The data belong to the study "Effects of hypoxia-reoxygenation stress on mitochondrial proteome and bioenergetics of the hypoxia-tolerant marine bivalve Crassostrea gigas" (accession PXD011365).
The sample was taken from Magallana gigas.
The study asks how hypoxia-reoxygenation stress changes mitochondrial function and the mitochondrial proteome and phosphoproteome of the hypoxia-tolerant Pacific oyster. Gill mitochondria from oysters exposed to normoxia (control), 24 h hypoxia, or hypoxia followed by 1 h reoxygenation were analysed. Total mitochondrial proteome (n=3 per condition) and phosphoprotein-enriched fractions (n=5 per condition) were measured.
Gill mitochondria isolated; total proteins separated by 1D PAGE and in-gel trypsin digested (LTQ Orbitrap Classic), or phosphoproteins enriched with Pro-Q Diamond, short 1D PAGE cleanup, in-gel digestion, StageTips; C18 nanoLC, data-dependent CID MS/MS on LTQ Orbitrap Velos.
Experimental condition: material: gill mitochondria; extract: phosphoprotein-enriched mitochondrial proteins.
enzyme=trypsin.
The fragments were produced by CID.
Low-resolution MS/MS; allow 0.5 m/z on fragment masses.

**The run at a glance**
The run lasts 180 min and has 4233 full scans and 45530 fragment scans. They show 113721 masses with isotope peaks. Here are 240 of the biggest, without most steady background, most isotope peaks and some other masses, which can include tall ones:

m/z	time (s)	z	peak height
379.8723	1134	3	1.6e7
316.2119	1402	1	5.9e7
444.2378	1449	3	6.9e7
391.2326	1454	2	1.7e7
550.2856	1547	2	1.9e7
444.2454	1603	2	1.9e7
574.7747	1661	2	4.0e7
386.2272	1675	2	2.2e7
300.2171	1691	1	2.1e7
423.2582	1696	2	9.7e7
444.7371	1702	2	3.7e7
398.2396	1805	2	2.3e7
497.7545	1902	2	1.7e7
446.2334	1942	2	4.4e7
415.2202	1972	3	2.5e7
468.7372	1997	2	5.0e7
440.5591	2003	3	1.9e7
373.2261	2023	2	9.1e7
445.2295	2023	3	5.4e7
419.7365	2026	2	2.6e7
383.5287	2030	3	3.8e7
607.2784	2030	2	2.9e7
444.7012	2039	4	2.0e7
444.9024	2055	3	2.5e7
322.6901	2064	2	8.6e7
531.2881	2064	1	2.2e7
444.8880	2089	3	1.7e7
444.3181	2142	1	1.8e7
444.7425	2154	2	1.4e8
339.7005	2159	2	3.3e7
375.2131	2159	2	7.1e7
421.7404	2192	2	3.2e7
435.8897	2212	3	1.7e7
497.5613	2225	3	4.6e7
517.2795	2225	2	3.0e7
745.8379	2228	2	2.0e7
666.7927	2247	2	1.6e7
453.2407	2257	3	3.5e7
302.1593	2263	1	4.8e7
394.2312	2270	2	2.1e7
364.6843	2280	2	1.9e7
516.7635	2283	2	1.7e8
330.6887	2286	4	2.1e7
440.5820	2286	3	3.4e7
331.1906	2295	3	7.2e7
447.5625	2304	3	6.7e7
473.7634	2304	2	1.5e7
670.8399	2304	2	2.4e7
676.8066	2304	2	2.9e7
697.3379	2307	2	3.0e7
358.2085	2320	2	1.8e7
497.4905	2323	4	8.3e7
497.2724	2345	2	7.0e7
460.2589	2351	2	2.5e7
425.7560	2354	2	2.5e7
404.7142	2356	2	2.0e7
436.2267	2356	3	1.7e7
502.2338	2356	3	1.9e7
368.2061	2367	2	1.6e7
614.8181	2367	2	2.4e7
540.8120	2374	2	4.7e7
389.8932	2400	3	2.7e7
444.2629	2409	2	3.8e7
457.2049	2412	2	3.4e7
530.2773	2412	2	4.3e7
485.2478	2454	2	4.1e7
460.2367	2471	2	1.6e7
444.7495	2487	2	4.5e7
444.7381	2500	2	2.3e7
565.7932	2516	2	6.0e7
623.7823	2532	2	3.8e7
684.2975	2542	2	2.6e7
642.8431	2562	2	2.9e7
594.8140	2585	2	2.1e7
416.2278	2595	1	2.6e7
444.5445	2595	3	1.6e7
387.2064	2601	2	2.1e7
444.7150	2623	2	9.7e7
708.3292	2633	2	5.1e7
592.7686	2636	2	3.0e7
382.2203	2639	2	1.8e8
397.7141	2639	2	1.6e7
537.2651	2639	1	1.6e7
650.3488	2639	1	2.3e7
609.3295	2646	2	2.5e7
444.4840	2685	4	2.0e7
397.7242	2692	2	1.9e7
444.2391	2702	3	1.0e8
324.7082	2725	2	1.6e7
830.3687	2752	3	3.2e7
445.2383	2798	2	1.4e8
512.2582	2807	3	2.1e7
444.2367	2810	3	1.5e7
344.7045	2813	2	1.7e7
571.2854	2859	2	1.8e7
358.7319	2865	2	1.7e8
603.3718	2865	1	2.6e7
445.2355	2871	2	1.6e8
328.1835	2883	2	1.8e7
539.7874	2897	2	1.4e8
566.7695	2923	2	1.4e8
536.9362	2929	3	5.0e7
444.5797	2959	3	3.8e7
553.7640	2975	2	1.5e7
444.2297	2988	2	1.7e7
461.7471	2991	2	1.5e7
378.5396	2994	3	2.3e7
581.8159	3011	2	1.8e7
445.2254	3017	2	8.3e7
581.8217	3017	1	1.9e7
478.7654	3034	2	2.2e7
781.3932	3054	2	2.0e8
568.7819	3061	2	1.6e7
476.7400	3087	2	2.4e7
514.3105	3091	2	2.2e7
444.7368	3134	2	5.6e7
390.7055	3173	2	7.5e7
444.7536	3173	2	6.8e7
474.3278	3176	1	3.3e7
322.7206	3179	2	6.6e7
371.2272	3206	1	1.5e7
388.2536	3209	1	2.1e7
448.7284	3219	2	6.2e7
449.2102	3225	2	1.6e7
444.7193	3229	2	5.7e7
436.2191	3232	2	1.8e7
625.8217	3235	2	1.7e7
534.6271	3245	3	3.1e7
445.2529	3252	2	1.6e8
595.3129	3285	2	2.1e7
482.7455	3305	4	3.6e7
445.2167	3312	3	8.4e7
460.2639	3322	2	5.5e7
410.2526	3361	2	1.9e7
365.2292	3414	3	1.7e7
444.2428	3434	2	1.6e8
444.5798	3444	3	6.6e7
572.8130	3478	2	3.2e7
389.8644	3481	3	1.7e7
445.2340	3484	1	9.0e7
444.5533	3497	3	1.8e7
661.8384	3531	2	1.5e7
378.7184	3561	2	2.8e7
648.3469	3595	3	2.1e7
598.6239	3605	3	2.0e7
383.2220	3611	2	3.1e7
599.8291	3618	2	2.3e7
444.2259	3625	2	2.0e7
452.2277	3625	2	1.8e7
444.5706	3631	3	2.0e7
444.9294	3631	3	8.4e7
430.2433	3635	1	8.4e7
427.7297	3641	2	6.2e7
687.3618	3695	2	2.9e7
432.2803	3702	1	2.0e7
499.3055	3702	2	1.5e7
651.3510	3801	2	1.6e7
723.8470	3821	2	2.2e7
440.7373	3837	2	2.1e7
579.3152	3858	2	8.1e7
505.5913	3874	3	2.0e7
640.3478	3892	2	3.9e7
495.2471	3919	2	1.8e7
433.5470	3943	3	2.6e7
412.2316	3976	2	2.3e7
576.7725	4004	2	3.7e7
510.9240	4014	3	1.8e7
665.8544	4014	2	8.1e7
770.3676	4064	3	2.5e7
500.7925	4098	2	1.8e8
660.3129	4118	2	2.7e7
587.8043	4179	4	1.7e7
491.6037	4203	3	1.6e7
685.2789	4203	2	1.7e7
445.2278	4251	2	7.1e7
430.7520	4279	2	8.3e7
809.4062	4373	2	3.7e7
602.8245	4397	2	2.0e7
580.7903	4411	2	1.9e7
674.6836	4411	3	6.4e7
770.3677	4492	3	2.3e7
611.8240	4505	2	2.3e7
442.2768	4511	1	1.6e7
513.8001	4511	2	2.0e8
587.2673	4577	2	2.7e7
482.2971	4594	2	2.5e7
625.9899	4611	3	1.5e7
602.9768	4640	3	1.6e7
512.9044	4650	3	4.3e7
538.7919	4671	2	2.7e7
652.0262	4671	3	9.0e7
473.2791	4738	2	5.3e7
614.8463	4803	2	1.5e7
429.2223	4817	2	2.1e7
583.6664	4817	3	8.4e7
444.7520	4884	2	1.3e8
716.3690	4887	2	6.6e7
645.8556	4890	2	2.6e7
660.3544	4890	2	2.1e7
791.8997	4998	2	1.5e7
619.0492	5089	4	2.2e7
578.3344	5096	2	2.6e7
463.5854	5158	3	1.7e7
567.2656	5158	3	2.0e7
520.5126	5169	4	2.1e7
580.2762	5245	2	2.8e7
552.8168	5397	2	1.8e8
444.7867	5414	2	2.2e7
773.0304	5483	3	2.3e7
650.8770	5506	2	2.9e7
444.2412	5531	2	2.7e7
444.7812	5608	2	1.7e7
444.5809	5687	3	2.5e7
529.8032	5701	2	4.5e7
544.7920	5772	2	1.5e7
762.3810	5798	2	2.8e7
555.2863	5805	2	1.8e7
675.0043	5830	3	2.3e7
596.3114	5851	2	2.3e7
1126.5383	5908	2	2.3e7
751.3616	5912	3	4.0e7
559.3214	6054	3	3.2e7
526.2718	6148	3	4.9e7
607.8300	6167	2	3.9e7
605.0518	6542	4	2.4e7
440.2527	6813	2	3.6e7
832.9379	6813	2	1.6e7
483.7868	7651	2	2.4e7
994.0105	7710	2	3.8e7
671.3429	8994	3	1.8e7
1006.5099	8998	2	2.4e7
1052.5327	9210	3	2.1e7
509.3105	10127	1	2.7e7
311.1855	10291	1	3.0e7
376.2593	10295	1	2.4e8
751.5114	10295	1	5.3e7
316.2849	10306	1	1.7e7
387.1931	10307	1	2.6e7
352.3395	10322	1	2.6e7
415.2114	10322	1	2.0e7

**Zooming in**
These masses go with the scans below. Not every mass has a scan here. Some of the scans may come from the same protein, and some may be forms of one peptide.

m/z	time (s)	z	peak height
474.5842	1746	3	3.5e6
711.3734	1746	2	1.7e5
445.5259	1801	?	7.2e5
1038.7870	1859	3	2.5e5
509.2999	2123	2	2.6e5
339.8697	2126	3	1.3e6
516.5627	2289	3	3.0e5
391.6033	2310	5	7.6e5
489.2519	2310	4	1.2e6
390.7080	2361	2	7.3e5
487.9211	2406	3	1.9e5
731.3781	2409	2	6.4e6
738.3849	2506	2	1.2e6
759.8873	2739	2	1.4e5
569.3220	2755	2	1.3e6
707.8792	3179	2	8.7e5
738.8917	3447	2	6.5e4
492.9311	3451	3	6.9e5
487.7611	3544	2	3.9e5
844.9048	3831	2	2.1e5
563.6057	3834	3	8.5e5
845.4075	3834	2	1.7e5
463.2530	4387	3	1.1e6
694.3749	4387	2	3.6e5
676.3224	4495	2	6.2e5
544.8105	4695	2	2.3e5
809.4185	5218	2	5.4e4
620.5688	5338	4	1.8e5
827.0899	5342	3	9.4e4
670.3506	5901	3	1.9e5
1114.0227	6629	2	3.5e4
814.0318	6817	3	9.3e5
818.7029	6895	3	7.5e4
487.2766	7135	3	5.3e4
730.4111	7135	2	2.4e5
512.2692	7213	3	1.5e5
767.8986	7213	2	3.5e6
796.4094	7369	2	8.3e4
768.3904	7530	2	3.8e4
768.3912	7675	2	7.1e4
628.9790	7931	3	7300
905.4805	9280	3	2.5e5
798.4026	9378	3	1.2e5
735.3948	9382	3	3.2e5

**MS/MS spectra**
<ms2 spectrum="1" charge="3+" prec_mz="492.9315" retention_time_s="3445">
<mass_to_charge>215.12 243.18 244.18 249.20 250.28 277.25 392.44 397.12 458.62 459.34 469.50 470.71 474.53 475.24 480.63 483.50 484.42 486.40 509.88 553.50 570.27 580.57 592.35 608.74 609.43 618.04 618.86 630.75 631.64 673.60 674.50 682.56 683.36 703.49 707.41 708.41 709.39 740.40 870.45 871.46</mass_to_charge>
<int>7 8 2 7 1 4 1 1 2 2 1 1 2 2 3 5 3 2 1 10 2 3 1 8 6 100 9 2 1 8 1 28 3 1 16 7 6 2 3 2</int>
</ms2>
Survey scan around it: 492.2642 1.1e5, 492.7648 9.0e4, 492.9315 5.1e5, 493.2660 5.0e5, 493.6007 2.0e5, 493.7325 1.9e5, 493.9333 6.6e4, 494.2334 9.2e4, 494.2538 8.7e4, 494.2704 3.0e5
Call: LEESTTLADKLEK
ID confidence: highly likely, 90%
Protein: Myosin heavy chain, non-muscle (CGI_10008717, K1QXX7, Magallana gigas)
Labelled peaks: 618.04 is y11(2+), 682.56 is y12(2+), 553.50 is y10(2+), 608.74 is y11-H2O(2+), 243.18 is b2, 215.12 is a2, 480.63 is b9(2+)

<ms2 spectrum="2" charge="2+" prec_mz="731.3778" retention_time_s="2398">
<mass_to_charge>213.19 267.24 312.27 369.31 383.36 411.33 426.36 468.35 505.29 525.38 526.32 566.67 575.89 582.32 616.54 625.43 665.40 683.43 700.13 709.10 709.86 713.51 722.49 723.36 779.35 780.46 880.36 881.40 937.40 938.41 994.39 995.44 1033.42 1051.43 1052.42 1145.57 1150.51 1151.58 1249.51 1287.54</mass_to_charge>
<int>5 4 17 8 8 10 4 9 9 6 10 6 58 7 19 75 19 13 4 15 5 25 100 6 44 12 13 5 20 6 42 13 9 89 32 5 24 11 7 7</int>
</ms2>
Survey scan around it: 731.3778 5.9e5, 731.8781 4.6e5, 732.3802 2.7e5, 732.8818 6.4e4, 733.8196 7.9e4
Call: LVVVGGGTGGC[Carbamidomethyl]STAAR
ID confidence: almost certain, 99%
Protein: Sulfide:quinone oxidoreductase, mitochondrial (A0A8W8NM90, Magallana gigas)
Labelled peaks: 722.49 is parent-H2O(2+), 1051.43 is y12, 625.43 is y14(2+), 575.89 is y13(2+), 779.35 is y8, 994.39 is y11, 1052.42 is y12 isotope, 1150.51 is y13, 937.40 is y10, 665.40 is y6 or b8-H2O, 616.54 is y14-H2O(2+), 312.27 is b3, 683.43 is b8, 880.36 is y9, 995.44 is y11 isotope, 780.46 is y8 isotope, 1151.58 is y13 isotope, 411.33 is b4, 526.32 is y12(2+), 468.35 is b5, 505.29 is y5, 1033.42 is y12-H2O, 383.36 is a4, 582.32 is b7, 1287.54 is b15, 1249.51 is y14, 938.41 is y10 isotope, 525.38 is b6, 1145.57 is b13, 213.19 is b2, 881.40 is y9 isotope

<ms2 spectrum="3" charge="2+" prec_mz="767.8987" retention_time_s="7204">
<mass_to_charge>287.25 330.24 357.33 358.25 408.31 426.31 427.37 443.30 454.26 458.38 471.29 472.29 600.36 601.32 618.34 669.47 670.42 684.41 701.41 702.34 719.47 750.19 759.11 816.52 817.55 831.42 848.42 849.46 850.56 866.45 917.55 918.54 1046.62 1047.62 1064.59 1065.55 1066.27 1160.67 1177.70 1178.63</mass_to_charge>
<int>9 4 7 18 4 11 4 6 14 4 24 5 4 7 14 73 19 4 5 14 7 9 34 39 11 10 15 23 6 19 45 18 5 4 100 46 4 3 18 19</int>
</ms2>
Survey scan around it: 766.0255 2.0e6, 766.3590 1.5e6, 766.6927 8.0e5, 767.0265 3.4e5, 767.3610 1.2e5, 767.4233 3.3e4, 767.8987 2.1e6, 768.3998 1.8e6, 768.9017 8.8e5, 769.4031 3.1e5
Call: DGNAIFTFPNTPIK
ID confidence: almost certain, 99%
Protein: Sulfide:quinone oxidoreductase, mitochondrial (A0A8W8NM90, Magallana gigas)
Labelled peaks: 1064.59 is y9, 669.47 is y6, 1065.55 is y9 isotope, 917.55 is y8, 816.52 is y7, 759.11 is parent-H2O(2+), 471.29 is b5, 849.46 is b8-NH3, 670.42 is y6 isotope, 1178.63 is b11, 866.45 is b8, 1177.70 is y10, 358.25 is b4, 918.54 is y8 isotope, 848.42 is b8-H2O, 702.34 is b7-NH3, 618.34 is b6, 454.26 is b5-NH3, 817.55 is y7 isotope, 287.25 is b3, 719.47 is b7, 601.32 is b6-NH3, 357.33 is y3, 850.56 is b8-NH3 isotope, 443.30 is a5, 1046.62 is y9-H2O, 472.29 is b5 isotope, 701.41 is b7-H2O, 600.36 is b6-H2O, 458.38 is y4, 330.24 is a4

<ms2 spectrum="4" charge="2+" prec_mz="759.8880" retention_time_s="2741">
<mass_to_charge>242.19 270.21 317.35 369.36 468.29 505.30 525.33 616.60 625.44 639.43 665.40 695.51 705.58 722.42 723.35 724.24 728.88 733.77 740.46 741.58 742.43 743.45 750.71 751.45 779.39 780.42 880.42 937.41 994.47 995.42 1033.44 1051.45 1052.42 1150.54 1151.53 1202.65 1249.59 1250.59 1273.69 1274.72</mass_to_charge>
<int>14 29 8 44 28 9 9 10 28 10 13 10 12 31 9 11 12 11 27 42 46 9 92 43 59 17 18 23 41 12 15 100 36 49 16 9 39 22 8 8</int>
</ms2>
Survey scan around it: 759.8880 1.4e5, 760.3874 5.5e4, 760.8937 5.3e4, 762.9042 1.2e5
Relative to scan 2, this peptide measures about 57.02 Da heavier. Shared peaks include scan 2's y8, y9, y10, y11, y12, y13, y14 and y14(2+). Shifted by that mass: scan 2's b2 to 270.21, b3 to 369.36, b4 to 468.29, b5 to 525.33, b7 to 639.43.
Call: [Carbamidomethyl]-LVVVGGGTGGC[Carbamidomethyl]STAAR
ID confidence: more likely than not, 70%
Protein: Sulfide:quinone oxidoreductase, mitochondrial (A0A8W8NM90, Magallana gigas), if the peptide is right
Labelled peaks: 1051.45 is y12, 750.71 is parent-H2O(2+), 779.39 is y8, 1150.54 is y13, 369.36 is b3, 994.47 is y11, 1249.59 is y14, 1052.42 is y12 isotope, 722.42 is y7, 270.21 is b2, 468.29 is b4, 625.44 is y14(2+), 740.46 is b8, 937.41 is y10, 1250.59 is y14 isotope, 880.42 is y9, 780.42 is y8 isotope, 1151.53 is y13 isotope, 1033.44 is y12-H2O, 242.19 is a2, 665.40 is y6, 995.42 is y11 isotope, 639.43 is b7, 723.35 is y7 isotope, 1202.65 is b13, 505.30 is y5, 525.33 is b5, 1273.69 is b14, 1274.72 is b14 isotope, 317.35 is y3

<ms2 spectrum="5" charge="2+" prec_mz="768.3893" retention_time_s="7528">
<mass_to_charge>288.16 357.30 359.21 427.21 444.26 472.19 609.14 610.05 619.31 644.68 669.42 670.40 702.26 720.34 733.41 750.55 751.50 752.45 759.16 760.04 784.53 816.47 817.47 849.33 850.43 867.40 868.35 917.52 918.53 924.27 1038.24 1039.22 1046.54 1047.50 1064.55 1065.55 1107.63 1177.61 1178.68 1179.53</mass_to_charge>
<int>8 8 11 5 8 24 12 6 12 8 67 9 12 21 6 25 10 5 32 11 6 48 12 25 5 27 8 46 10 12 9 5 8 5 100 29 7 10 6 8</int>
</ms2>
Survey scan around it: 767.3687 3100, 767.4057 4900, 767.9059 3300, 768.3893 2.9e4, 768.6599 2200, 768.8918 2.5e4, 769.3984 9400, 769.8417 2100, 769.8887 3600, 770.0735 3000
Against scan 3, this peptide measures about 0.98 Da heavier. Shared peaks include scan 3's y3, y6, y7, y8, y9 and y10.
Call: DGN[Deamidated]AIFTFPNTPIK
ID confidence: highly likely, 95%
Protein: Sulfide:quinone oxidoreductase, mitochondrial (A0A8W8NM90, Magallana gigas)
Labelled peaks: 1064.55 is y9, 669.42 is y6, 816.47 is y7, 917.52 is y8, 759.16 is parent-H2O(2+), 1065.55 is y9 isotope, 867.40 is b8, 849.33 is b8-H2O, 472.19 is b5, 720.34 is b7, 619.31 is b6, 702.26 is b7-H2O, 817.47 is y7 isotope, 359.21 is b4, 1177.61 is y10, 918.53 is y8 isotope, 670.40 is y6 isotope, 444.26 is a5, 357.30 is y3, 1179.53 is b11, 868.35 is b8 isotope, 1046.54 is y9-H2O, 288.16 is b3, 1178.68 is y10 isotope

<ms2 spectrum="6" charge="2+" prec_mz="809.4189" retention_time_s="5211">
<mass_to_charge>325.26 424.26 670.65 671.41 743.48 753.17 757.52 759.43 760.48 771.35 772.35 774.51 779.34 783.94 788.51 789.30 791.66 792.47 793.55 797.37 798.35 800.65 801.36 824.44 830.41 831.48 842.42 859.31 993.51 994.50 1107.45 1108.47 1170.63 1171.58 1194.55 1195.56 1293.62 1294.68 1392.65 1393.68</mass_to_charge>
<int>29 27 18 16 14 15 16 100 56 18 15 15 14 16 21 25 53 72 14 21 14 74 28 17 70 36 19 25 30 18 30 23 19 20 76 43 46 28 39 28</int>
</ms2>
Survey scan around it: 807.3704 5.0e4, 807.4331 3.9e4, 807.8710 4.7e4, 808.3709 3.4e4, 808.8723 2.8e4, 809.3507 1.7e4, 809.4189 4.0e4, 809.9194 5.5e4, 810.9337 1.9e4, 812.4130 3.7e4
Call: PQVVSNYAPWTVEK
ID confidence: almost certain, 99%
Protein: Sulfide:quinone oxidoreductase, mitochondrial (A0A8W8NM90, Magallana gigas)
Labelled peaks: 759.43 is y6, 1194.55 is y10, 800.65 is parent-H2O(2+), 830.41 is y7, 760.48 is y6 isotope, 1293.62 is y11, 1195.56 is y10 isotope, 1392.65 is y12, 831.48 is y7 isotope, 993.51 is y8, 1107.45 is y9, 325.26 is b3, 801.36 is parent-NH3(2+), 1294.68 is y11 isotope, 1393.68 is y12 isotope, 424.26 is b4, 859.31 is b8, 1108.47 is y9 isotope, 788.51 is b7, 842.42 is b8-NH3, 771.35 is b7-NH3, 994.50 is y8 isotope

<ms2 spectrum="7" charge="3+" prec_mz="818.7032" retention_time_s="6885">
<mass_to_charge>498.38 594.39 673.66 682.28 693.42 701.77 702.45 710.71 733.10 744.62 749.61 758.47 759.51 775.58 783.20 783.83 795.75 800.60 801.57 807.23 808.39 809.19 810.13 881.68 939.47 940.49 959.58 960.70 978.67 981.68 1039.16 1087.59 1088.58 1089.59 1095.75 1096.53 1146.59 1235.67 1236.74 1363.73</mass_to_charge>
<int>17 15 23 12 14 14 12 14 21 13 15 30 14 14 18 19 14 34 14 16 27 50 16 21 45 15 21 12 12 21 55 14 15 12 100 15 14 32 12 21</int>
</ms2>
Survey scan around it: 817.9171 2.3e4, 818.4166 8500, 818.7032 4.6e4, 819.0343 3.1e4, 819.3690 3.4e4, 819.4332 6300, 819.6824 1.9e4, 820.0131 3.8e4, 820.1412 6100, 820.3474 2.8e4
Call: YTIDC[Propionamide]THPVEDGIMDVGNFEK
ID confidence: more likely than not, 70%
Protein: Large ribosomal subunit protein eL22 (A0A8W8JVI9, Magallana gigas), if the peptide is right
Labelled peaks: 1095.75 is y19(2+), 1039.16 is y18(2+), 939.47 is y8, 758.47 is b13(2+), 808.39 is y7, 673.66 is b11(2+), 881.68 is b15(2+), 959.58 is b17(2+), 981.68 is y17(2+), 594.39 is y5, 749.61 is b13-H2O(2+), 940.49 is y8 isotope, 693.42 is y6, 775.58 is y14(2+), 701.77 is b12(2+)

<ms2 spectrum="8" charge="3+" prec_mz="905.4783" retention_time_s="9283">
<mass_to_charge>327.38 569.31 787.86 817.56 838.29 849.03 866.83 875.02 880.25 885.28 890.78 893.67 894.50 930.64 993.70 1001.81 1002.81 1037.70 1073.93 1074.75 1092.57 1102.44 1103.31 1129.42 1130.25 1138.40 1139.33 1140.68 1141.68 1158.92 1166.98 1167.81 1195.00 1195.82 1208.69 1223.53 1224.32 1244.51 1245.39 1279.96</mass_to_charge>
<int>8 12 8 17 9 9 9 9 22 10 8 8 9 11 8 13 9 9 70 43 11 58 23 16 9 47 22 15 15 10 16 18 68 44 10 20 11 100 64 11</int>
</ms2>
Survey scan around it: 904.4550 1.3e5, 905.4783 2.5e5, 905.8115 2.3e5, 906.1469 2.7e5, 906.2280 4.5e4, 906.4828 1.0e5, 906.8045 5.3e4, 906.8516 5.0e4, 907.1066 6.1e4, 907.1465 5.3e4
Call: [Carbamidomethyl]-VAVIEPSETHYYQPLWTLVGGGIK
ID confidence: less likely, 35%
Protein: Sulfide:quinone oxidoreductase, mitochondrial (A0A8W8NM90, Magallana gigas), if the peptide is right
Labelled peaks: 1244.51 is y22(2+), 1073.93 is y19(2+), 1195.00 is y21(2+), 1102.44 is b10-H2O, 1138.40 is y20(2+), 1103.31 is b10-H2O isotope, 1140.68 is y11, 569.31 is b5, 1092.57 is a10, 930.64 is y9, 1279.96 is y23(2+), 866.83 is y15(2+), 327.38 is b3, 787.86 is b13(2+)

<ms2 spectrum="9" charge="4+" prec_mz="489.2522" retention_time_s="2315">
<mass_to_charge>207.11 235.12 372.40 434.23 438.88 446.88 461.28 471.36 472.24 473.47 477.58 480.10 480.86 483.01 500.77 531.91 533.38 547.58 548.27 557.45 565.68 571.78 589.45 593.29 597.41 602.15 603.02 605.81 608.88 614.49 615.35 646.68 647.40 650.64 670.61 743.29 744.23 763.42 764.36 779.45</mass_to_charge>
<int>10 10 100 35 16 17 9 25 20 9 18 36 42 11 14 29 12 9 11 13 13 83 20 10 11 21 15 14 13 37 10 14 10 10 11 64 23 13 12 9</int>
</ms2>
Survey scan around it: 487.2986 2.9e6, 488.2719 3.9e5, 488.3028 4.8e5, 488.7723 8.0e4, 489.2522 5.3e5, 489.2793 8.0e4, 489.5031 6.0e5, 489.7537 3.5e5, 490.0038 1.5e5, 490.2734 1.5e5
Call: LKDIEQNIEKEEHSNK
ID confidence: almost certain, 99%
Protein: t-SNARE coiled-coil homology domain-containing protein (A0A8W8JYH1, Magallana gigas)
Labelled peaks: 571.78 is y14(3+), 743.29 is y6, 744.23 is y6 isotope, 500.77 is y8(2+), 557.45 is y9(2+), 533.38 is b9-H2O(2+) or y13(3+)

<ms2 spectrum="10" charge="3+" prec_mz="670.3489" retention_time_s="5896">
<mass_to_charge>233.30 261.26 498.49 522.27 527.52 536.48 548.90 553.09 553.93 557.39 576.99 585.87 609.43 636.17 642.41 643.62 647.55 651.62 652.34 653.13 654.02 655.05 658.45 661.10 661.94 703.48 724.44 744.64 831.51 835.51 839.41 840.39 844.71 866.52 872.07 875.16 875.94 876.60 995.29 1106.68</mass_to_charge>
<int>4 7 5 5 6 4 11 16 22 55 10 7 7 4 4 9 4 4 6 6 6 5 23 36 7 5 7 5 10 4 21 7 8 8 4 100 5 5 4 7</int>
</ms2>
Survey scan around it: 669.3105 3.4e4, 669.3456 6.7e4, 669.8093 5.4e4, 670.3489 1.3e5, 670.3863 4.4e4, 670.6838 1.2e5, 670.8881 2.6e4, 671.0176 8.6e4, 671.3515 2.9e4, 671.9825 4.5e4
Call: FLSGGKIPLTGVDDSAEFR
ID confidence: almost certain, 99%
Protein: Myosin heavy chain, non-muscle (CGI_10008717, K1QXX7, Magallana gigas)
Labelled peaks: 875.16 is y17(2+), 839.41 is y7, 548.90 is y10(2+), 576.99 is b12-H2O(2+), 831.51 is y16(2+), 643.62 is b13(2+), 844.71 is b17(2+), 609.43 is y5, 724.44 is y6, 585.87 is b12(2+), 261.26 is b2, 840.39 is y7 isotope, 654.02 is y12(2+), 527.52 is b11-H2O(2+), 744.64 is b15(2+), 522.27 is y4, 703.48 is b7, 498.49 is y9(2+), 536.48 is b11(2+), 233.30 is a2, 835.51 is b17-H2O(2+)

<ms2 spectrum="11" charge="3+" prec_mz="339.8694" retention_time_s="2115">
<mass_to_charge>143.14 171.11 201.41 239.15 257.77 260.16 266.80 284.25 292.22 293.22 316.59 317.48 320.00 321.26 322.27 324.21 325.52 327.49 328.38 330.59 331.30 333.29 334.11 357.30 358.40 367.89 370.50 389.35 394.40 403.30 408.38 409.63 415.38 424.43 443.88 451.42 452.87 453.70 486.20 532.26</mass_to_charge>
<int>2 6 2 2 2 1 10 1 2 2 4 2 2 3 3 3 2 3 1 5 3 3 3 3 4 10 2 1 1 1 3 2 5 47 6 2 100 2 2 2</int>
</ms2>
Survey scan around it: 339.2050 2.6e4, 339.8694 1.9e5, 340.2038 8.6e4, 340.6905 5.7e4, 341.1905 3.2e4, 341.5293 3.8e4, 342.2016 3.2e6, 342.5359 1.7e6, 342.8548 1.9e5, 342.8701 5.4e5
Call: LGLSDGSIKK
ID confidence: almost certain, 99%
Protein: Sulfide:quinone oxidoreductase, mitochondrial (A0A8W8NM90, Magallana gigas)
Labelled peaks: 452.87 is y9(2+), 424.43 is y8(2+), 266.80 is y5(2+), 367.89 is y7(2+), 171.11 is b2, 324.21 is y6(2+), 486.20 is b5, 143.14 is a2

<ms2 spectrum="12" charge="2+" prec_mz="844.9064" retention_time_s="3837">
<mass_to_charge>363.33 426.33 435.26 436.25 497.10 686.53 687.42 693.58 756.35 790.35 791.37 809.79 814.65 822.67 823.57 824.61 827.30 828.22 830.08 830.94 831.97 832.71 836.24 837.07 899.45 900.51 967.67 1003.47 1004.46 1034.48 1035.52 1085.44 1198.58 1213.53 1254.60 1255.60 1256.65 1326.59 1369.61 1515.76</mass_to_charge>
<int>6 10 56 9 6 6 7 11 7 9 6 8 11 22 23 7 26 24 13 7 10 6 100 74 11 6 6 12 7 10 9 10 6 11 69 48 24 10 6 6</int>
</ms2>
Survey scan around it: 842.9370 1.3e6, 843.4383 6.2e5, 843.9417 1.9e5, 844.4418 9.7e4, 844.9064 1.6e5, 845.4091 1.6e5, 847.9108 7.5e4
Call: RYDGYTSC[Carbamidomethyl]PLITSR
ID confidence: almost certain, 99%
Protein: a variant or close relative of Sulfide:quinone oxidoreductase, mitochondrial (A0A8W8NM90, Magallana gigas)
Labelled peaks: 836.24 is parent-H2O(2+), 1254.60 is y11, 435.26 is b3, 1255.60 is y11 isotope, 1003.47 is b8, 1213.53 is b10, 1326.59 is b11, 1034.48 is y9, 436.25 is b3 isotope, 756.35 is b6, 1004.46 is b8 isotope, 686.53 is y6, 363.33 is y3, 1369.61 is y12, 1515.76 is y13-NH3

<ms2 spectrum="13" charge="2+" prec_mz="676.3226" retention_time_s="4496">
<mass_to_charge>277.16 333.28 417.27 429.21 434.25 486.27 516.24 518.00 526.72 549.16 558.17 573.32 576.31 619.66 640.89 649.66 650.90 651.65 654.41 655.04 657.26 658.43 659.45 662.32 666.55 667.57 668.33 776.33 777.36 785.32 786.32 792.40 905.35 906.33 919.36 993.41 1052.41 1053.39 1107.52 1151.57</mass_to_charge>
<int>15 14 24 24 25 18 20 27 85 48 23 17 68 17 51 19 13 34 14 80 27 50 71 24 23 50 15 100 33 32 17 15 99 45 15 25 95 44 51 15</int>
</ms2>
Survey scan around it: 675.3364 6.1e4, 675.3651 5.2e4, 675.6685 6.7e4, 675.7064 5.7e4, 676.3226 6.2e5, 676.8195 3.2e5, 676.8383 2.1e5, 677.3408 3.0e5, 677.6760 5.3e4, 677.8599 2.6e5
Call: EAVFENLDTGEK
ID confidence: almost certain, 99%
Protein: Sulfide:quinone oxidoreductase, mitochondrial (A0A8W8NM90, Magallana gigas)
Labelled peaks: 776.33 is y7, 905.35 is y8, 1052.41 is y9, 526.72 is y9(2+), 576.31 is b5 or y10(2+), 667.57 is parent-H2O(2+), 549.16 is y5, 906.33 is y8 isotope, 1053.39 is y9 isotope, 777.36 is y7 isotope, 785.32 is b7-H2O, 434.25 is y4, 662.32 is y6, 429.21 is b4-H2O, 558.17 is b5-H2O, 1151.57 is y10, 333.28 is y3

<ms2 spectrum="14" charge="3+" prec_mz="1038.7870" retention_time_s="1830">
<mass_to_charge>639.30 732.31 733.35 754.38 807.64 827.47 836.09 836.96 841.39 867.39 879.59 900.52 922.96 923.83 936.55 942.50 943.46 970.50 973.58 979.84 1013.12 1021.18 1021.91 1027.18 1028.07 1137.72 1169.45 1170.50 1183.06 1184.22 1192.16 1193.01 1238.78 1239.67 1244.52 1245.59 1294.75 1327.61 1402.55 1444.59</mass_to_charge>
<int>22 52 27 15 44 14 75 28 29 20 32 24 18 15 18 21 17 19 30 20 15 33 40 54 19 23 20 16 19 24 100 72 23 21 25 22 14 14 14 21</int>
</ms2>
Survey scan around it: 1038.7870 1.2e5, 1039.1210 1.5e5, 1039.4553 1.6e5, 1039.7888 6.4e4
Call: no confident match

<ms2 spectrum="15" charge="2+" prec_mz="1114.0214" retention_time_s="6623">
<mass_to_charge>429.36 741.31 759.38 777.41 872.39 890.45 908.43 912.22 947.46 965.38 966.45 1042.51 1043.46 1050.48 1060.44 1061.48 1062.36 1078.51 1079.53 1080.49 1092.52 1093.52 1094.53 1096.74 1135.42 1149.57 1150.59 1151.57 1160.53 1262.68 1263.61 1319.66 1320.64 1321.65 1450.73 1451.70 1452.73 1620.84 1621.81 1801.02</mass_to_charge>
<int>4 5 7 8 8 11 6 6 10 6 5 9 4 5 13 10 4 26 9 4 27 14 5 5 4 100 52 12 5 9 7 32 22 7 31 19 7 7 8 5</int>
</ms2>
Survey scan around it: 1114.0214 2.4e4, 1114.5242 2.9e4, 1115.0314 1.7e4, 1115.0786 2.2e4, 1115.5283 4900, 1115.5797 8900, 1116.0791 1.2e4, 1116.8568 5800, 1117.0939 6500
Call: STSEAMGIMGIGPEEQSAIYR
ID confidence: highly likely, 90%
Protein: Myosin heavy chain, non-muscle (CGI_10008717, K1QXX7, Magallana gigas)
Labelled peaks: 1149.57 is y10, 1150.59 is y10 isotope, 1319.66 is y12, 1450.73 is y13, 1092.52 is y9, 1078.51 is b11, 1320.64 is y12 isotope, 1451.70 is y13 isotope, 1093.52 is y9 isotope, 1060.44 is b11-H2O, 890.45 is b9-H2O, 947.46 is b10-H2O, 1061.48 is b11-H2O isotope, 1262.68 is y11, 1079.53 is b11 isotope, 1621.81 is y15 isotope, 777.41 is b8, 1620.84 is y15, 759.38 is b8-H2O, 1263.61 is y11 isotope, 965.38 is b10, 908.43 is b9, 912.22 is y17(2+), 1050.48 is a11, 1135.42 is b12

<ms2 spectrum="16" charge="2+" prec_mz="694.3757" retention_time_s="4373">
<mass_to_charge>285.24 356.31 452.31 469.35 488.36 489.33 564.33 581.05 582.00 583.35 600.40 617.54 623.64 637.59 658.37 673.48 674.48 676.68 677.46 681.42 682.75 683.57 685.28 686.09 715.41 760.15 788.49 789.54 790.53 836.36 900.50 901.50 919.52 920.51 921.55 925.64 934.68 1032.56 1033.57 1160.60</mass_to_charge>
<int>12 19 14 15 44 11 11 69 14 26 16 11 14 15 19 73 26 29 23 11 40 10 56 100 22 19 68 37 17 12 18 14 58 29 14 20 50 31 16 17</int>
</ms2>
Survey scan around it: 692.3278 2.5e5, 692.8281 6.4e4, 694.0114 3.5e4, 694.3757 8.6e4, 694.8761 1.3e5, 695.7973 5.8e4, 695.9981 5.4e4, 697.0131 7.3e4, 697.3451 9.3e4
Call: NLGALMN[Deamidated]GKPMLK
ID confidence: almost certain, 98%
Protein: Sulfide:quinone oxidoreductase, mitochondrial (A0A8W8NM90, Magallana gigas)
Labelled peaks: 673.48 is y6, 581.05 is y11(2+), 788.49 is y7, 919.52 is y8, 685.28 is parent-H2O(2+), 488.36 is y4, 789.54 is y7 isotope, 1032.56 is y9, 920.51 is y8 isotope, 674.48 is y6 isotope, 583.35 is b6-NH3, 715.41 is b7, 356.31 is b4, 900.50 is b9, 1160.60 is y11, 1033.57 is y9 isotope, 600.40 is b6, 469.35 is b5, 637.59 is y12(2+), 452.31 is b5-NH3, 285.24 is b3, 489.33 is y4 isotope

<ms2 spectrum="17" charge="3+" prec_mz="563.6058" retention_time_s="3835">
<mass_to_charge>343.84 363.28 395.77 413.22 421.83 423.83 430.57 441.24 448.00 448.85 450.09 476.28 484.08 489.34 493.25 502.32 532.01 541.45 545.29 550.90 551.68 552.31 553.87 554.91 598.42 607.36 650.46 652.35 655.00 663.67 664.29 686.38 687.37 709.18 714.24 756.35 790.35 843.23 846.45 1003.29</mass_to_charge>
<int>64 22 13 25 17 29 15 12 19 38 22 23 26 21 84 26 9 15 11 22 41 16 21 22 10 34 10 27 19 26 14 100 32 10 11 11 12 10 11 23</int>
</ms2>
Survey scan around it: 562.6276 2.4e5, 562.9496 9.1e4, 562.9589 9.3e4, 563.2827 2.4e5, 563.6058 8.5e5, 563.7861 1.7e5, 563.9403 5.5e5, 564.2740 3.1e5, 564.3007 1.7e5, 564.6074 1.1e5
Same neutral mass as scan 12, at another charge and at about the same time. The peaks in common include scan 12's b6, b8, y3 and y6.
Call: RYDGYTSC[Carbamidomethyl]PLITSR
ID confidence: almost certain, 99%
Protein: a variant or close relative of Sulfide:quinone oxidoreductase, mitochondrial (A0A8W8NM90, Magallana gigas)
Labelled peaks: 686.38 is y6, 493.25 is b8-H2O(2+), 343.84 is y6(2+), 607.36 is b10(2+), 687.37 is y6 isotope, 423.83 is y7(2+), 663.67 is b11(2+), 502.32 is b8(2+), 413.22 is b7-H2O(2+), 1003.29 is b8, 476.28 is y4, 550.90 is b9(2+), 363.28 is y3, 655.00 is b11-H2O(2+) or b5, 714.24 is b12(2+), 846.45 is y7, 756.35 is b6, 598.42 is b10-H2O(2+), 843.23 is b7

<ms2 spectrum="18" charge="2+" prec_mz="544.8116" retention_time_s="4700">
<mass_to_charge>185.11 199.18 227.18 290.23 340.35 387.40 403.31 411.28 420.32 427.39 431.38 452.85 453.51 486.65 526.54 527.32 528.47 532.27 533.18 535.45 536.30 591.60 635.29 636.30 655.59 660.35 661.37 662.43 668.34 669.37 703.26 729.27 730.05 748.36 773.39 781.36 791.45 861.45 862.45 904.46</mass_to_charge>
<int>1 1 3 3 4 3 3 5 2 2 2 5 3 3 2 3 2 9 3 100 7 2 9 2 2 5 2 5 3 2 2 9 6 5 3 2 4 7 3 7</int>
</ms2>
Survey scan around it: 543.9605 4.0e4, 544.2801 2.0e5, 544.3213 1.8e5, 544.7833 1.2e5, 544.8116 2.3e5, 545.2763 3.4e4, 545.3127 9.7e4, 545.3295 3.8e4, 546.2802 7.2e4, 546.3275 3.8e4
Call: LALELESVSK
ID confidence: highly likely, 90%
Protein: Myosin heavy chain, non-muscle (CGI_10008717, K1QXX7, Magallana gigas)
Labelled peaks: 535.45 is parent-H2O(2+), 532.27 is y5-NH3, 904.46 is y8, 662.43 is y6, 452.85 is y8(2+), 791.45 is y7, 403.31 is y4-NH3, 533.18 is y5-NH3 isotope, 773.39 is y7-H2O, 420.32 is y4, 185.11 is b2

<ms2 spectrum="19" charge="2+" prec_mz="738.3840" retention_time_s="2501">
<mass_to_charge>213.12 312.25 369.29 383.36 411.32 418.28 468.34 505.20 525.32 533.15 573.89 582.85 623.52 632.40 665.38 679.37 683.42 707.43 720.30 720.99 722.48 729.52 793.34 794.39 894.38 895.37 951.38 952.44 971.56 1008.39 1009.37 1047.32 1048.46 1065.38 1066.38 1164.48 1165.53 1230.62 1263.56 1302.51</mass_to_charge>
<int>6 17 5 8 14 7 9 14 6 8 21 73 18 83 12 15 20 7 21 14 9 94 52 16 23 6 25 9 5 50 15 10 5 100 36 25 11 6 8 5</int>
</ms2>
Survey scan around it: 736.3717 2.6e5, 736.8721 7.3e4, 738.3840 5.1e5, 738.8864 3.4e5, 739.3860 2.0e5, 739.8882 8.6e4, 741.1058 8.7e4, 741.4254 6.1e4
Compared with scan 2, this peptide measures about 14.01 Da heavier. Shared peaks include that scan's b2, b3, b4, b5, b6, b8 and y5. Moved by the same mass: that scan's y8 to 793.34, y9 to 894.38, y10 to 951.38, y11 to 1008.39, y12 to 1065.38.
Call: LVVVGGGTGGC[Propionamide]STAAR
ID confidence: highly likely, 90%
Protein: Sulfide:quinone oxidoreductase, mitochondrial (A0A8W8NM90, Magallana gigas)
Labelled peaks: 1065.38 is y12, 729.52 is parent-H2O(2+), 632.40 is y14(2+), 582.85 is y13(2+), 793.34 is y8, 1008.39 is y11, 1066.38 is y12 isotope, 951.38 is y10, 1164.48 is y13, 894.38 is y9, 573.89 is y13-H2O(2+), 683.42 is b8, 623.52 is y14-H2O(2+), 312.25 is b3, 794.39 is y8 isotope, 679.37 is y6, 1009.37 is y11 isotope, 411.32 is b4, 505.20 is y5, 665.38 is b8-H2O, 1165.53 is y13 isotope, 952.44 is y10 isotope, 468.34 is b5, 722.48 is b9-H2O, 1263.56 is y14, 383.36 is a4, 533.15 is y12(2+), 418.28 is y4, 895.37 is y9 isotope, 525.32 is b6, 1230.62 is b14, 213.12 is b2, 971.56 is b11

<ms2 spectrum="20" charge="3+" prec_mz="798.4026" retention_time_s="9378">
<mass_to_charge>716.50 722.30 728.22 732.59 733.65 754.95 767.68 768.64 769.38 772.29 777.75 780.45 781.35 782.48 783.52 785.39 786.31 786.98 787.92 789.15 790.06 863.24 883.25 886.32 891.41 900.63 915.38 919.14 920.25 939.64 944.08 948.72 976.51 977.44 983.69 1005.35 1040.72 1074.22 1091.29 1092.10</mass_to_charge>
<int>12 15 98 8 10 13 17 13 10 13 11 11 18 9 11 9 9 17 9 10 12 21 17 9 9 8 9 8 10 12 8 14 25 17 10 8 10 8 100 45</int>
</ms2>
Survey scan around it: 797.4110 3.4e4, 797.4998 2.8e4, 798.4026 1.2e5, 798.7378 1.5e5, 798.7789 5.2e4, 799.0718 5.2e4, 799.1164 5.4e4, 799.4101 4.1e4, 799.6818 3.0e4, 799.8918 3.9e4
Call: no reliable match

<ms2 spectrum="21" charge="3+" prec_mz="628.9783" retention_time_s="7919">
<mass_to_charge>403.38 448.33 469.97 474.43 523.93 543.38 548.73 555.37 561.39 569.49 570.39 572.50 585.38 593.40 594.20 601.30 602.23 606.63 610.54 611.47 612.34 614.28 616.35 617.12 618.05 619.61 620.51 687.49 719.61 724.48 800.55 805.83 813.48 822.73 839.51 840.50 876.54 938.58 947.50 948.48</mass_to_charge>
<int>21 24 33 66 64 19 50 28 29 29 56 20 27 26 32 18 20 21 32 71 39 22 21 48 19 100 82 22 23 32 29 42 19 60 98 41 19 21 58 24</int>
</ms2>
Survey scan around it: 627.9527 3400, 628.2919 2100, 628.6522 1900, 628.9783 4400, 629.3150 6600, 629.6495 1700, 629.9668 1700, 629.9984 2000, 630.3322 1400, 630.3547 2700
Call: IEYNVEQAVDYIETAK
ID confidence: almost certain, 99%
Protein: t-SNARE coiled-coil homology domain-containing protein (A0A8W8JYH1, Magallana gigas)
Labelled peaks: 839.51 is y7, 474.43 is b8(2+), 523.93 is b9(2+), 947.50 is b8, 840.50 is y7 isotope, 469.97 is y8(2+), 724.48 is y6, 561.39 is y5, 569.49 is y10(2+), 448.33 is y4, 948.48 is b8 isotope, 719.61 is b12(2+), 938.58 is y8, 572.50 is b10-H2O(2+), 543.38 is y5-H2O, 876.54 is b7, 601.30 is b5-H2O

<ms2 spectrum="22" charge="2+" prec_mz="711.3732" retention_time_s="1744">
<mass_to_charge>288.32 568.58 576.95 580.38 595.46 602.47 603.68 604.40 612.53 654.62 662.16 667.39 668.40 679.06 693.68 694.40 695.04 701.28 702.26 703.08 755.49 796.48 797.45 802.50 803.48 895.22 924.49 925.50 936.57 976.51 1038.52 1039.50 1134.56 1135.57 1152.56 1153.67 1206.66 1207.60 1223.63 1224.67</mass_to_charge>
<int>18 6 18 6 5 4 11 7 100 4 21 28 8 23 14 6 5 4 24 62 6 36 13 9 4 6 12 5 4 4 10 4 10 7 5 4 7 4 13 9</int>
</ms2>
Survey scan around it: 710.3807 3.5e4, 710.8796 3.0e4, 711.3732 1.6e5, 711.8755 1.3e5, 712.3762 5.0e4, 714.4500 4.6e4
Call: VVANNKESYELR
ID confidence: almost certain, 99%
Protein: Large ribosomal subunit protein eL22 (A0A8W8JVI9, Magallana gigas)
Labelled peaks: 612.53 is y10(2+), 796.48 is y6, 667.39 is y5, 702.26 is parent-H2O(2+), 662.16 is y11(2+), 288.32 is y2, 576.95 is y9(2+), 797.45 is y6 isotope, 1223.63 is y10, 924.49 is y7, 1134.56 is b10, 1038.52 is y8, 1224.67 is y10 isotope, 668.40 is y5 isotope, 1206.66 is y10-NH3, 580.38 is y4, 755.49 is b7, 925.50 is y7 isotope, 1152.56 is y9, 1207.60 is y10-NH3 isotope, 1039.50 is y8 isotope, 1153.67 is y9 isotope

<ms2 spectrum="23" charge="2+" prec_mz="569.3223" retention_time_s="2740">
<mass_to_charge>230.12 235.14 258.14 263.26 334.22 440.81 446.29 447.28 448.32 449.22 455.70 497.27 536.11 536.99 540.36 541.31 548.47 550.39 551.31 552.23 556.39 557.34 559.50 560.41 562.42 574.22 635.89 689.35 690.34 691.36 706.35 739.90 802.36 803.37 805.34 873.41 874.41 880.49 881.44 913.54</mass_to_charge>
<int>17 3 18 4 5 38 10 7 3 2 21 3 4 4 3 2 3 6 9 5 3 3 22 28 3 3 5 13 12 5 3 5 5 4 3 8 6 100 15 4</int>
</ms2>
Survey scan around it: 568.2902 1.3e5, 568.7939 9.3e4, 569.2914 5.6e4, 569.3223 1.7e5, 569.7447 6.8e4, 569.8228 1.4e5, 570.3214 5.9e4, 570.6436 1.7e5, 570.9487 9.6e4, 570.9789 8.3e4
Call: unknown

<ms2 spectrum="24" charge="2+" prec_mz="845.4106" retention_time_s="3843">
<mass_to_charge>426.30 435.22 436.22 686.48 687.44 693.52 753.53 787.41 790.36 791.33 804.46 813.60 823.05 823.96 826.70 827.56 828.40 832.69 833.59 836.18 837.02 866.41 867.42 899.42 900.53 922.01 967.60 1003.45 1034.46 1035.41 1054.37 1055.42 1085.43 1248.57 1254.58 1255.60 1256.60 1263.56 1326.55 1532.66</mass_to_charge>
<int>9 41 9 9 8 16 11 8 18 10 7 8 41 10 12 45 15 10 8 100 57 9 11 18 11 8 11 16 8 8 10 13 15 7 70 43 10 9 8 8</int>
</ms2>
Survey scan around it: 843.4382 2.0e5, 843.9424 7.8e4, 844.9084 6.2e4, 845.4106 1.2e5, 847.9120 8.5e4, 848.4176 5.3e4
Call: RYDGYTSC[Carbamidomethyl]PLITSR with an M+1 precursor
ID confidence: more likely than not, 65%
Protein: a variant or close relative of Sulfide:quinone oxidoreductase, mitochondrial (A0A8W8NM90, Magallana gigas), if the peptide is right
Labelled peaks: 836.18 is parent-H2O(2+), 1254.58 is y11, 1255.60 is y11 isotope, 435.22 is b3, 1003.45 is b8, 436.22 is b3 isotope, 686.48 is y6, 1034.46 is y9, 1532.66 is y13, 1326.55 is b11

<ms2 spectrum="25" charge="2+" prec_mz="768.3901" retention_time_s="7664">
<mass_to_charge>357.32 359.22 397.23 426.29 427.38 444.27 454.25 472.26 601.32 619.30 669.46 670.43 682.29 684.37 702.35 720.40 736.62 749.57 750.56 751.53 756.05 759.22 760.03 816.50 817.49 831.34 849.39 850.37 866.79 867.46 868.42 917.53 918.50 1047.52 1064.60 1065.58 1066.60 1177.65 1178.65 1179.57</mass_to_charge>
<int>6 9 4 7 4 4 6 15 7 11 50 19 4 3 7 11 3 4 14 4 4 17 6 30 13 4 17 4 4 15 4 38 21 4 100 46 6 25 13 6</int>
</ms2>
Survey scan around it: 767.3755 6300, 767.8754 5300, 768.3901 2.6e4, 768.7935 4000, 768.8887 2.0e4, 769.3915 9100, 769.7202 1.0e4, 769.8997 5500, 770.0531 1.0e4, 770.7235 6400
Same precursor as scan 5, but 2 min later. The peaks in common include that scan's b8, b11, y3, y6, y7, y8, y9 and y10.
Call: DGN[Deamidated]AIFTFPNTPIK
ID confidence: highly likely, 95%
Protein: Sulfide:quinone oxidoreductase, mitochondrial (A0A8W8NM90, Magallana gigas)
Labelled peaks: 1064.60 is y9, 669.46 is y6, 1065.58 is y9 isotope, 917.53 is y8, 816.50 is y7, 1177.65 is y10, 918.50 is y8 isotope, 670.43 is y6 isotope, 849.39 is b8-H2O, 759.22 is parent-H2O(2+), 472.26 is b5, 867.46 is b8, 817.49 is y7 isotope, 1178.65 is y10 isotope, 619.30 is b6, 720.40 is b7, 359.22 is b4, 601.32 is b6-H2O, 702.35 is b7-H2O, 454.25 is b5-H2O, 1179.57 is b11, 357.32 is y3, 444.27 is a5, 1047.52 is y9-NH3, 868.42 is b8 isotope

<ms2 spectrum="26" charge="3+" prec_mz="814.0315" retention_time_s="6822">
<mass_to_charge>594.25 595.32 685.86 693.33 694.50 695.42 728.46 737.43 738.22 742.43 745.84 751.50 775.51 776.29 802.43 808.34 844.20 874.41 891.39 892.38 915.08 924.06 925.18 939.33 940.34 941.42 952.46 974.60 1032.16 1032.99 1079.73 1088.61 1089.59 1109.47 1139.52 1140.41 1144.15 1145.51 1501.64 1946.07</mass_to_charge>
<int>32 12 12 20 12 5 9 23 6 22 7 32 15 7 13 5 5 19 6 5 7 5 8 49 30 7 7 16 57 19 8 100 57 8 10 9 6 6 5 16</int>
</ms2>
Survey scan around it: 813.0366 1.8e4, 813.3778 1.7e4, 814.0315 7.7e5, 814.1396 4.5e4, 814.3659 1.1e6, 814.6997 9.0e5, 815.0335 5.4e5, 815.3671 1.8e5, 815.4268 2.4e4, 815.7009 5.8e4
Call: YTIDC[Carbamidomethyl]THPVEDGIMDVGNFEK
ID confidence: almost certain, 99%
Protein: Large ribosomal subunit protein eL22 (A0A8W8JVI9, Magallana gigas)
Labelled peaks: 1088.61 is y19(2+), 1032.16 is y18(2+), 939.33 is y8, 594.25 is y5, 751.50 is b13(2+), 940.34 is y8 isotope, 742.43 is b13-H2O(2+), 693.33 is y6, 874.41 is b15(2+), 974.60 is y17(2+), 775.51 is y14(2+), 685.86 is b12-H2O(2+), 694.50 is y6 isotope, 595.32 is y5 isotope, 1109.47 is y10, 915.08 is b16-H2O(2+), 952.46 is b17(2+), 891.39 is b7, 1501.64 is b13, 844.20 is y15(2+), 808.34 is y7, 924.06 is b16(2+)

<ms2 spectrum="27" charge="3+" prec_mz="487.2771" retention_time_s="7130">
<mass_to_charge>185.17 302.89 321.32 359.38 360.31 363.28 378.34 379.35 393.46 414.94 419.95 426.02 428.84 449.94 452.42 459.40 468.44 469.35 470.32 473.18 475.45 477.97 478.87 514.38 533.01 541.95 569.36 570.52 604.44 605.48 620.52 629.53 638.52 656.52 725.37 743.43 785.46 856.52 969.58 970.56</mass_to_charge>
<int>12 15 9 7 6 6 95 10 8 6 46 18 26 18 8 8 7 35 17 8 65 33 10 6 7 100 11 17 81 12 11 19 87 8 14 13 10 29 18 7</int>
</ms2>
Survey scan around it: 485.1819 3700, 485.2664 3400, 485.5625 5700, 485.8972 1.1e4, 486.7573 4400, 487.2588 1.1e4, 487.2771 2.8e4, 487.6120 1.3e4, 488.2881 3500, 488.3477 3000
Call: LAPTWSSIILGSSK
ID confidence: almost certain, 99%
Protein: Uncharacterized protein (A0A8W8JXT4, Magallana gigas)
Labelled peaks: 541.95 is b10(2+), 378.34 is y4, 638.52 is y12(2+), 604.44 is y6, 419.95 is b8-H2O(2+), 856.52 is b8, 428.84 is b8(2+), 629.53 is y12-H2O(2+), 969.58 is b9, 570.52 is b11(2+), 302.89 is y6(2+), 725.37 is b7-H2O, 743.43 is b7, 185.17 is b2, 605.48 is y6 isotope, 569.36 is b5, 379.35 is y4 isotope, 321.32 is y3, 656.52 is b6, 359.38 is y7(2+), 533.01 is b10-H2O(2+), 970.56 is b9 isotope, 363.28 is b7-H2O(2+)

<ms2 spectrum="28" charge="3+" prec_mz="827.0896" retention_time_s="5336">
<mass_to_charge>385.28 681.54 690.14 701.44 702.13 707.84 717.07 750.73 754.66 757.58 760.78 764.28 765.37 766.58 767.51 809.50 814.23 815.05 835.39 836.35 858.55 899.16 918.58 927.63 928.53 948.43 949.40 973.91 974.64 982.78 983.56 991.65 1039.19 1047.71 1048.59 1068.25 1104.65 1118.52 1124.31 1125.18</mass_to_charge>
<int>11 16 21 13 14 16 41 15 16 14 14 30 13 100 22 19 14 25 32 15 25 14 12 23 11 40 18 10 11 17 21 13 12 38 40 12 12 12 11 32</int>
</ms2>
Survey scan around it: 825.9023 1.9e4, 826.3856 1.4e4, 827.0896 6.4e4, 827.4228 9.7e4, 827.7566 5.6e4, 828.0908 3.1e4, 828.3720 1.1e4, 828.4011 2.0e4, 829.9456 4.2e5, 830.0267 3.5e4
Call: SLAILQGDHTSHTAVIAC[Carbamidomethyl]C[Carbamidomethyl]VIGR
ID confidence: almost certain, 99%
Protein: Extracellular superoxide dismutase [Cu-Zn] (CGI_10004092, K1PY89, Magallana gigas)
Labelled peaks: 766.58 is b15(2+), 717.07 is b14(2+), 948.43 is y8, 1047.71 is y9, 835.39 is y7, 764.28 is y6, 858.55 is b17(2+), 927.63 is y17(2+), 949.40 is y8 isotope, 681.54 is b13(2+), 707.84 is b14-H2O(2+), 836.35 is y7 isotope, 899.16 is y16(2+), 757.58 is b15-H2O(2+), 991.65 is y18(2+), 765.37 is y6 isotope, 1104.65 is y20(2+), 918.58 is y17-H2O(2+) or b9-NH3, 1068.25 is b20(2+), 1118.52 is y10, 385.28 is b4

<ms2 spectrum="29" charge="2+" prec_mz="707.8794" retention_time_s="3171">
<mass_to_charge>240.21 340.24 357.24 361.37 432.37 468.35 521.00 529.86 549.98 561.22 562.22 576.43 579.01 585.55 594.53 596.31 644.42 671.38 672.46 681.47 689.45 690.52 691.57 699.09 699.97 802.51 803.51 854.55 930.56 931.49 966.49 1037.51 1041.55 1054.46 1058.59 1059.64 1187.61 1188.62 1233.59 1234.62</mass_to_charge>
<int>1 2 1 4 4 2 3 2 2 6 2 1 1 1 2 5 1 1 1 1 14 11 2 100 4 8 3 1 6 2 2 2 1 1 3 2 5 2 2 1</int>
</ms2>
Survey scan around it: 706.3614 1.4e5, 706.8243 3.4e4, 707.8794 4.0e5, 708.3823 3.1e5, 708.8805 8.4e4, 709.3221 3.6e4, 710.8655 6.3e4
Call: QVEQQLQEATIK
ID confidence: almost certain, 99%
Protein: Myosin heavy chain, non-muscle (CGI_10008717, K1QXX7, Magallana gigas)
Labelled peaks: 699.09 is parent-H2O(2+), 689.45 is y6, 802.51 is y7, 561.22 is y5, 930.56 is y8, 1187.61 is y10, 596.31 is b5-NH3, 432.37 is y4, 361.37 is y3, 1058.59 is y9, 521.00 is y9-H2O(2+), 803.51 is y7 isotope, 1188.62 is y10 isotope, 594.53 is y10(2+), 966.49 is b8-NH3, 529.86 is y9(2+), 931.49 is y8 isotope, 1059.64 is y9 isotope, 562.22 is y5 isotope, 357.24 is b3

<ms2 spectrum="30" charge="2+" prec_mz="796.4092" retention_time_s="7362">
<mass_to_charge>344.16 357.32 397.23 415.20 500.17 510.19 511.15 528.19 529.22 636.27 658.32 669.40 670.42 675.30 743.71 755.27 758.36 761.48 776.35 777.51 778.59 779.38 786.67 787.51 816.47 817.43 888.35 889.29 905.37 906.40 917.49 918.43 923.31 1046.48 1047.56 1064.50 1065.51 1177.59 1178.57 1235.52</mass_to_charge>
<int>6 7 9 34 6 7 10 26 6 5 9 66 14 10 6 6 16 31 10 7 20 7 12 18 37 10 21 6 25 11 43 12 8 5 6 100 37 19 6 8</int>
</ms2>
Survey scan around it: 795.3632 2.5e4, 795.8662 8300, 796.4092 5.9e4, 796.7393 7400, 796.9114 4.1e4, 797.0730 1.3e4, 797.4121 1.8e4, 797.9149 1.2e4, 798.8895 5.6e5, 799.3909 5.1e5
Compared with scan 3, the neutral mass is about 57.02 Da heavier. The peaks in common include scan 3's y3, y6, y7, y8, y9 and y10. Shifted by that mass: scan 3's b3 to 344.16, b4 to 415.20, b5 to 528.19, b6 to 675.30, b7 to 776.35.
Call: [Carbamidomethyl]-DGNAIFTFPNTPIK
ID confidence: about even, 55%
Protein: Sulfide:quinone oxidoreductase, mitochondrial (A0A8W8NM90, Magallana gigas), if the peptide is right
Labelled peaks: 1064.50 is y9, 669.40 is y6, 917.49 is y8, 816.47 is y7, 1065.51 is y9 isotope, 415.20 is b4, 528.19 is b5, 905.37 is b8-H2O, 1177.59 is y10, 787.51 is parent-H2O(2+), 758.36 is b7-H2O, 670.42 is y6 isotope, 918.43 is y8 isotope, 776.35 is b7, 511.15 is b5-NH3, 675.30 is b6, 817.43 is y7 isotope, 658.32 is b6-NH3, 397.23 is b4-H2O, 1235.52 is b11, 923.31 is b8, 357.32 is y3, 510.19 is b5-H2O, 500.17 is a5, 1178.57 is y10 isotope, 344.16 is b3, 529.22 is b5 isotope, 1047.56 is y9-NH3, 1046.48 is y9-H2O

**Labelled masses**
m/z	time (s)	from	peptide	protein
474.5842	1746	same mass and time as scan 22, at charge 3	VVANNKESYELR	Large ribosomal subunit protein eL22 (A0A8W8JVI9)
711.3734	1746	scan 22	VVANNKESYELR	Large ribosomal subunit protein eL22 (A0A8W8JVI9)
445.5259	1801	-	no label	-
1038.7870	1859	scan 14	no label	-
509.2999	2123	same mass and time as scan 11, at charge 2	LGLSDGSIKK	Sulfide:quinone oxidoreductase, mitochondrial (A0A8W8NM90)
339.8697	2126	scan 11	LGLSDGSIKK	Sulfide:quinone oxidoreductase, mitochondrial (A0A8W8NM90)
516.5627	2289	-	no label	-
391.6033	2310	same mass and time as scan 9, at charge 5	LKDIEQNIEKEEHSNK	t-SNARE coiled-coil homology domain-containing protein (A0A8W8JYH1)
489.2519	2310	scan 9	LKDIEQNIEKEEHSNK	t-SNARE coiled-coil homology domain-containing protein (A0A8W8JYH1)
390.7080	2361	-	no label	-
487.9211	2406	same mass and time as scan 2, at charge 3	LVVVGGGTGGC[Carbamidomethyl]STAAR	Sulfide:quinone oxidoreductase, mitochondrial (A0A8W8NM90)
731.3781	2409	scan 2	LVVVGGGTGGC[Carbamidomethyl]STAAR	Sulfide:quinone oxidoreductase, mitochondrial (A0A8W8NM90)
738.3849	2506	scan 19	LVVVGGGTGGC[Propionamide]STAAR	Sulfide:quinone oxidoreductase, mitochondrial (A0A8W8NM90)
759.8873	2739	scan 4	[Carbamidomethyl]-LVVVGGGTGGC[Carbamidomethyl]STAAR (uncertain)	Sulfide:quinone oxidoreductase, mitochondrial (A0A8W8NM90), if the peptide is right
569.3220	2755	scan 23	no label	-
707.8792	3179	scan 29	QVEQQLQEATIK	Myosin heavy chain, non-muscle (K1QXX7)
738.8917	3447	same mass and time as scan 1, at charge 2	LEESTTLADKLEK	Myosin heavy chain, non-muscle (K1QXX7)
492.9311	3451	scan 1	LEESTTLADKLEK	Myosin heavy chain, non-muscle (K1QXX7)
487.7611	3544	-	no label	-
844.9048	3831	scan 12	RYDGYTSC[Carbamidomethyl]PLITSR	a variant or close relative of Sulfide:quinone oxidoreductase, mitochondrial (A0A8W8NM90)
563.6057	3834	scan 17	RYDGYTSC[Carbamidomethyl]PLITSR	a variant or close relative of Sulfide:quinone oxidoreductase, mitochondrial (A0A8W8NM90)
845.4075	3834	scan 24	RYDGYTSC[Carbamidomethyl]PLITSR with an M+1 precursor (uncertain)	a variant or close relative of Sulfide:quinone oxidoreductase, mitochondrial (A0A8W8NM90), if the peptide is right
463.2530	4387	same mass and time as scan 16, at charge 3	NLGALMN[Deamidated]GKPMLK	Sulfide:quinone oxidoreductase, mitochondrial (A0A8W8NM90)
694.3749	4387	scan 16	NLGALMN[Deamidated]GKPMLK	Sulfide:quinone oxidoreductase, mitochondrial (A0A8W8NM90)
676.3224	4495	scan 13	EAVFENLDTGEK	Sulfide:quinone oxidoreductase, mitochondrial (A0A8W8NM90)
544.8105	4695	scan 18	LALELESVSK	Myosin heavy chain, non-muscle (K1QXX7)
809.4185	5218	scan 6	PQVVSNYAPWTVEK	Sulfide:quinone oxidoreductase, mitochondrial (A0A8W8NM90)
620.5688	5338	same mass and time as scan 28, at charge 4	SLAILQGDHTSHTAVIAC[Carbamidomethyl]C[Carbamidomethyl]VIGR	Extracellular superoxide dismutase [Cu-Zn] (K1PY89)
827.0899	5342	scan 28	SLAILQGDHTSHTAVIAC[Carbamidomethyl]C[Carbamidomethyl]VIGR	Extracellular superoxide dismutase [Cu-Zn] (K1PY89)
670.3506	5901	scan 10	FLSGGKIPLTGVDDSAEFR	Myosin heavy chain, non-muscle (K1QXX7)
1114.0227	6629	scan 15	STSEAMGIMGIGPEEQSAIYR	Myosin heavy chain, non-muscle (K1QXX7)
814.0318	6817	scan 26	YTIDC[Carbamidomethyl]THPVEDGIMDVGNFEK	Large ribosomal subunit protein eL22 (A0A8W8JVI9)
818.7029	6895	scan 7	YTIDC[Propionamide]THPVEDGIMDVGNFEK (uncertain)	Large ribosomal subunit protein eL22 (A0A8W8JVI9), if the peptide is right
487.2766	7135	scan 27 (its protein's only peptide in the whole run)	LAPTWSSIILGSSK	Uncharacterized protein (A0A8W8JXT4) (rests on one peptide)
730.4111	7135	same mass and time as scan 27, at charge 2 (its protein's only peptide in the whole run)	LAPTWSSIILGSSK	Uncharacterized protein (A0A8W8JXT4) (rests on one peptide)
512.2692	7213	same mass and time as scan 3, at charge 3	DGNAIFTFPNTPIK	Sulfide:quinone oxidoreductase, mitochondrial (A0A8W8NM90)
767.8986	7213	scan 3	DGNAIFTFPNTPIK	Sulfide:quinone oxidoreductase, mitochondrial (A0A8W8NM90)
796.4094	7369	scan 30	[Carbamidomethyl]-DGNAIFTFPNTPIK (uncertain)	Sulfide:quinone oxidoreductase, mitochondrial (A0A8W8NM90), if the peptide is right
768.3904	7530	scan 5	DGN[Deamidated]AIFTFPNTPIK	Sulfide:quinone oxidoreductase, mitochondrial (A0A8W8NM90)
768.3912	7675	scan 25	DGN[Deamidated]AIFTFPNTPIK	Sulfide:quinone oxidoreductase, mitochondrial (A0A8W8NM90)
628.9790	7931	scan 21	IEYNVEQAVDYIETAK	t-SNARE coiled-coil homology domain-containing protein (A0A8W8JYH1)
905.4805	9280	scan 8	[Carbamidomethyl]-VAVIEPSETHYYQPLWTLVGGGIK (only a guess)	Sulfide:quinone oxidoreductase, mitochondrial (A0A8W8NM90), if the peptide is right
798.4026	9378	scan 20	no label	-
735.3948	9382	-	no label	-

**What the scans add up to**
- Scans 1, 10, 15, 18 and 29: 5 peptides of Myosin heavy chain, non-muscle (CGI_10008717, K1QXX7, Magallana gigas). These scans cover residues 80-119, 1020-1031, 1049-1058 and 1172-1184 of its 1727 residues.
- Scans 2, 3, 5, 6, 11, 12, 13, 16, 17, 19 and 25: 7 peptides of Sulfide:quinone oxidoreductase, mitochondrial (A0A8W8NM90, Magallana gigas) or of its close relatives. Scans 4, 8, 24 and 30 may belong here too.
- Scans 9 and 21: 2 peptides of t-SNARE coiled-coil homology domain-containing protein (A0A8W8JYH1, Magallana gigas). These scans cover residues 97-112 and 237-252 of its 292 residues.
- Scans 22 and 26: 2 peptides of Large ribosomal subunit protein eL22 (A0A8W8JVI9, Magallana gigas). These scans cover residues 26-46 and 106-117 of its 132 residues. Scan 7 may belong here too.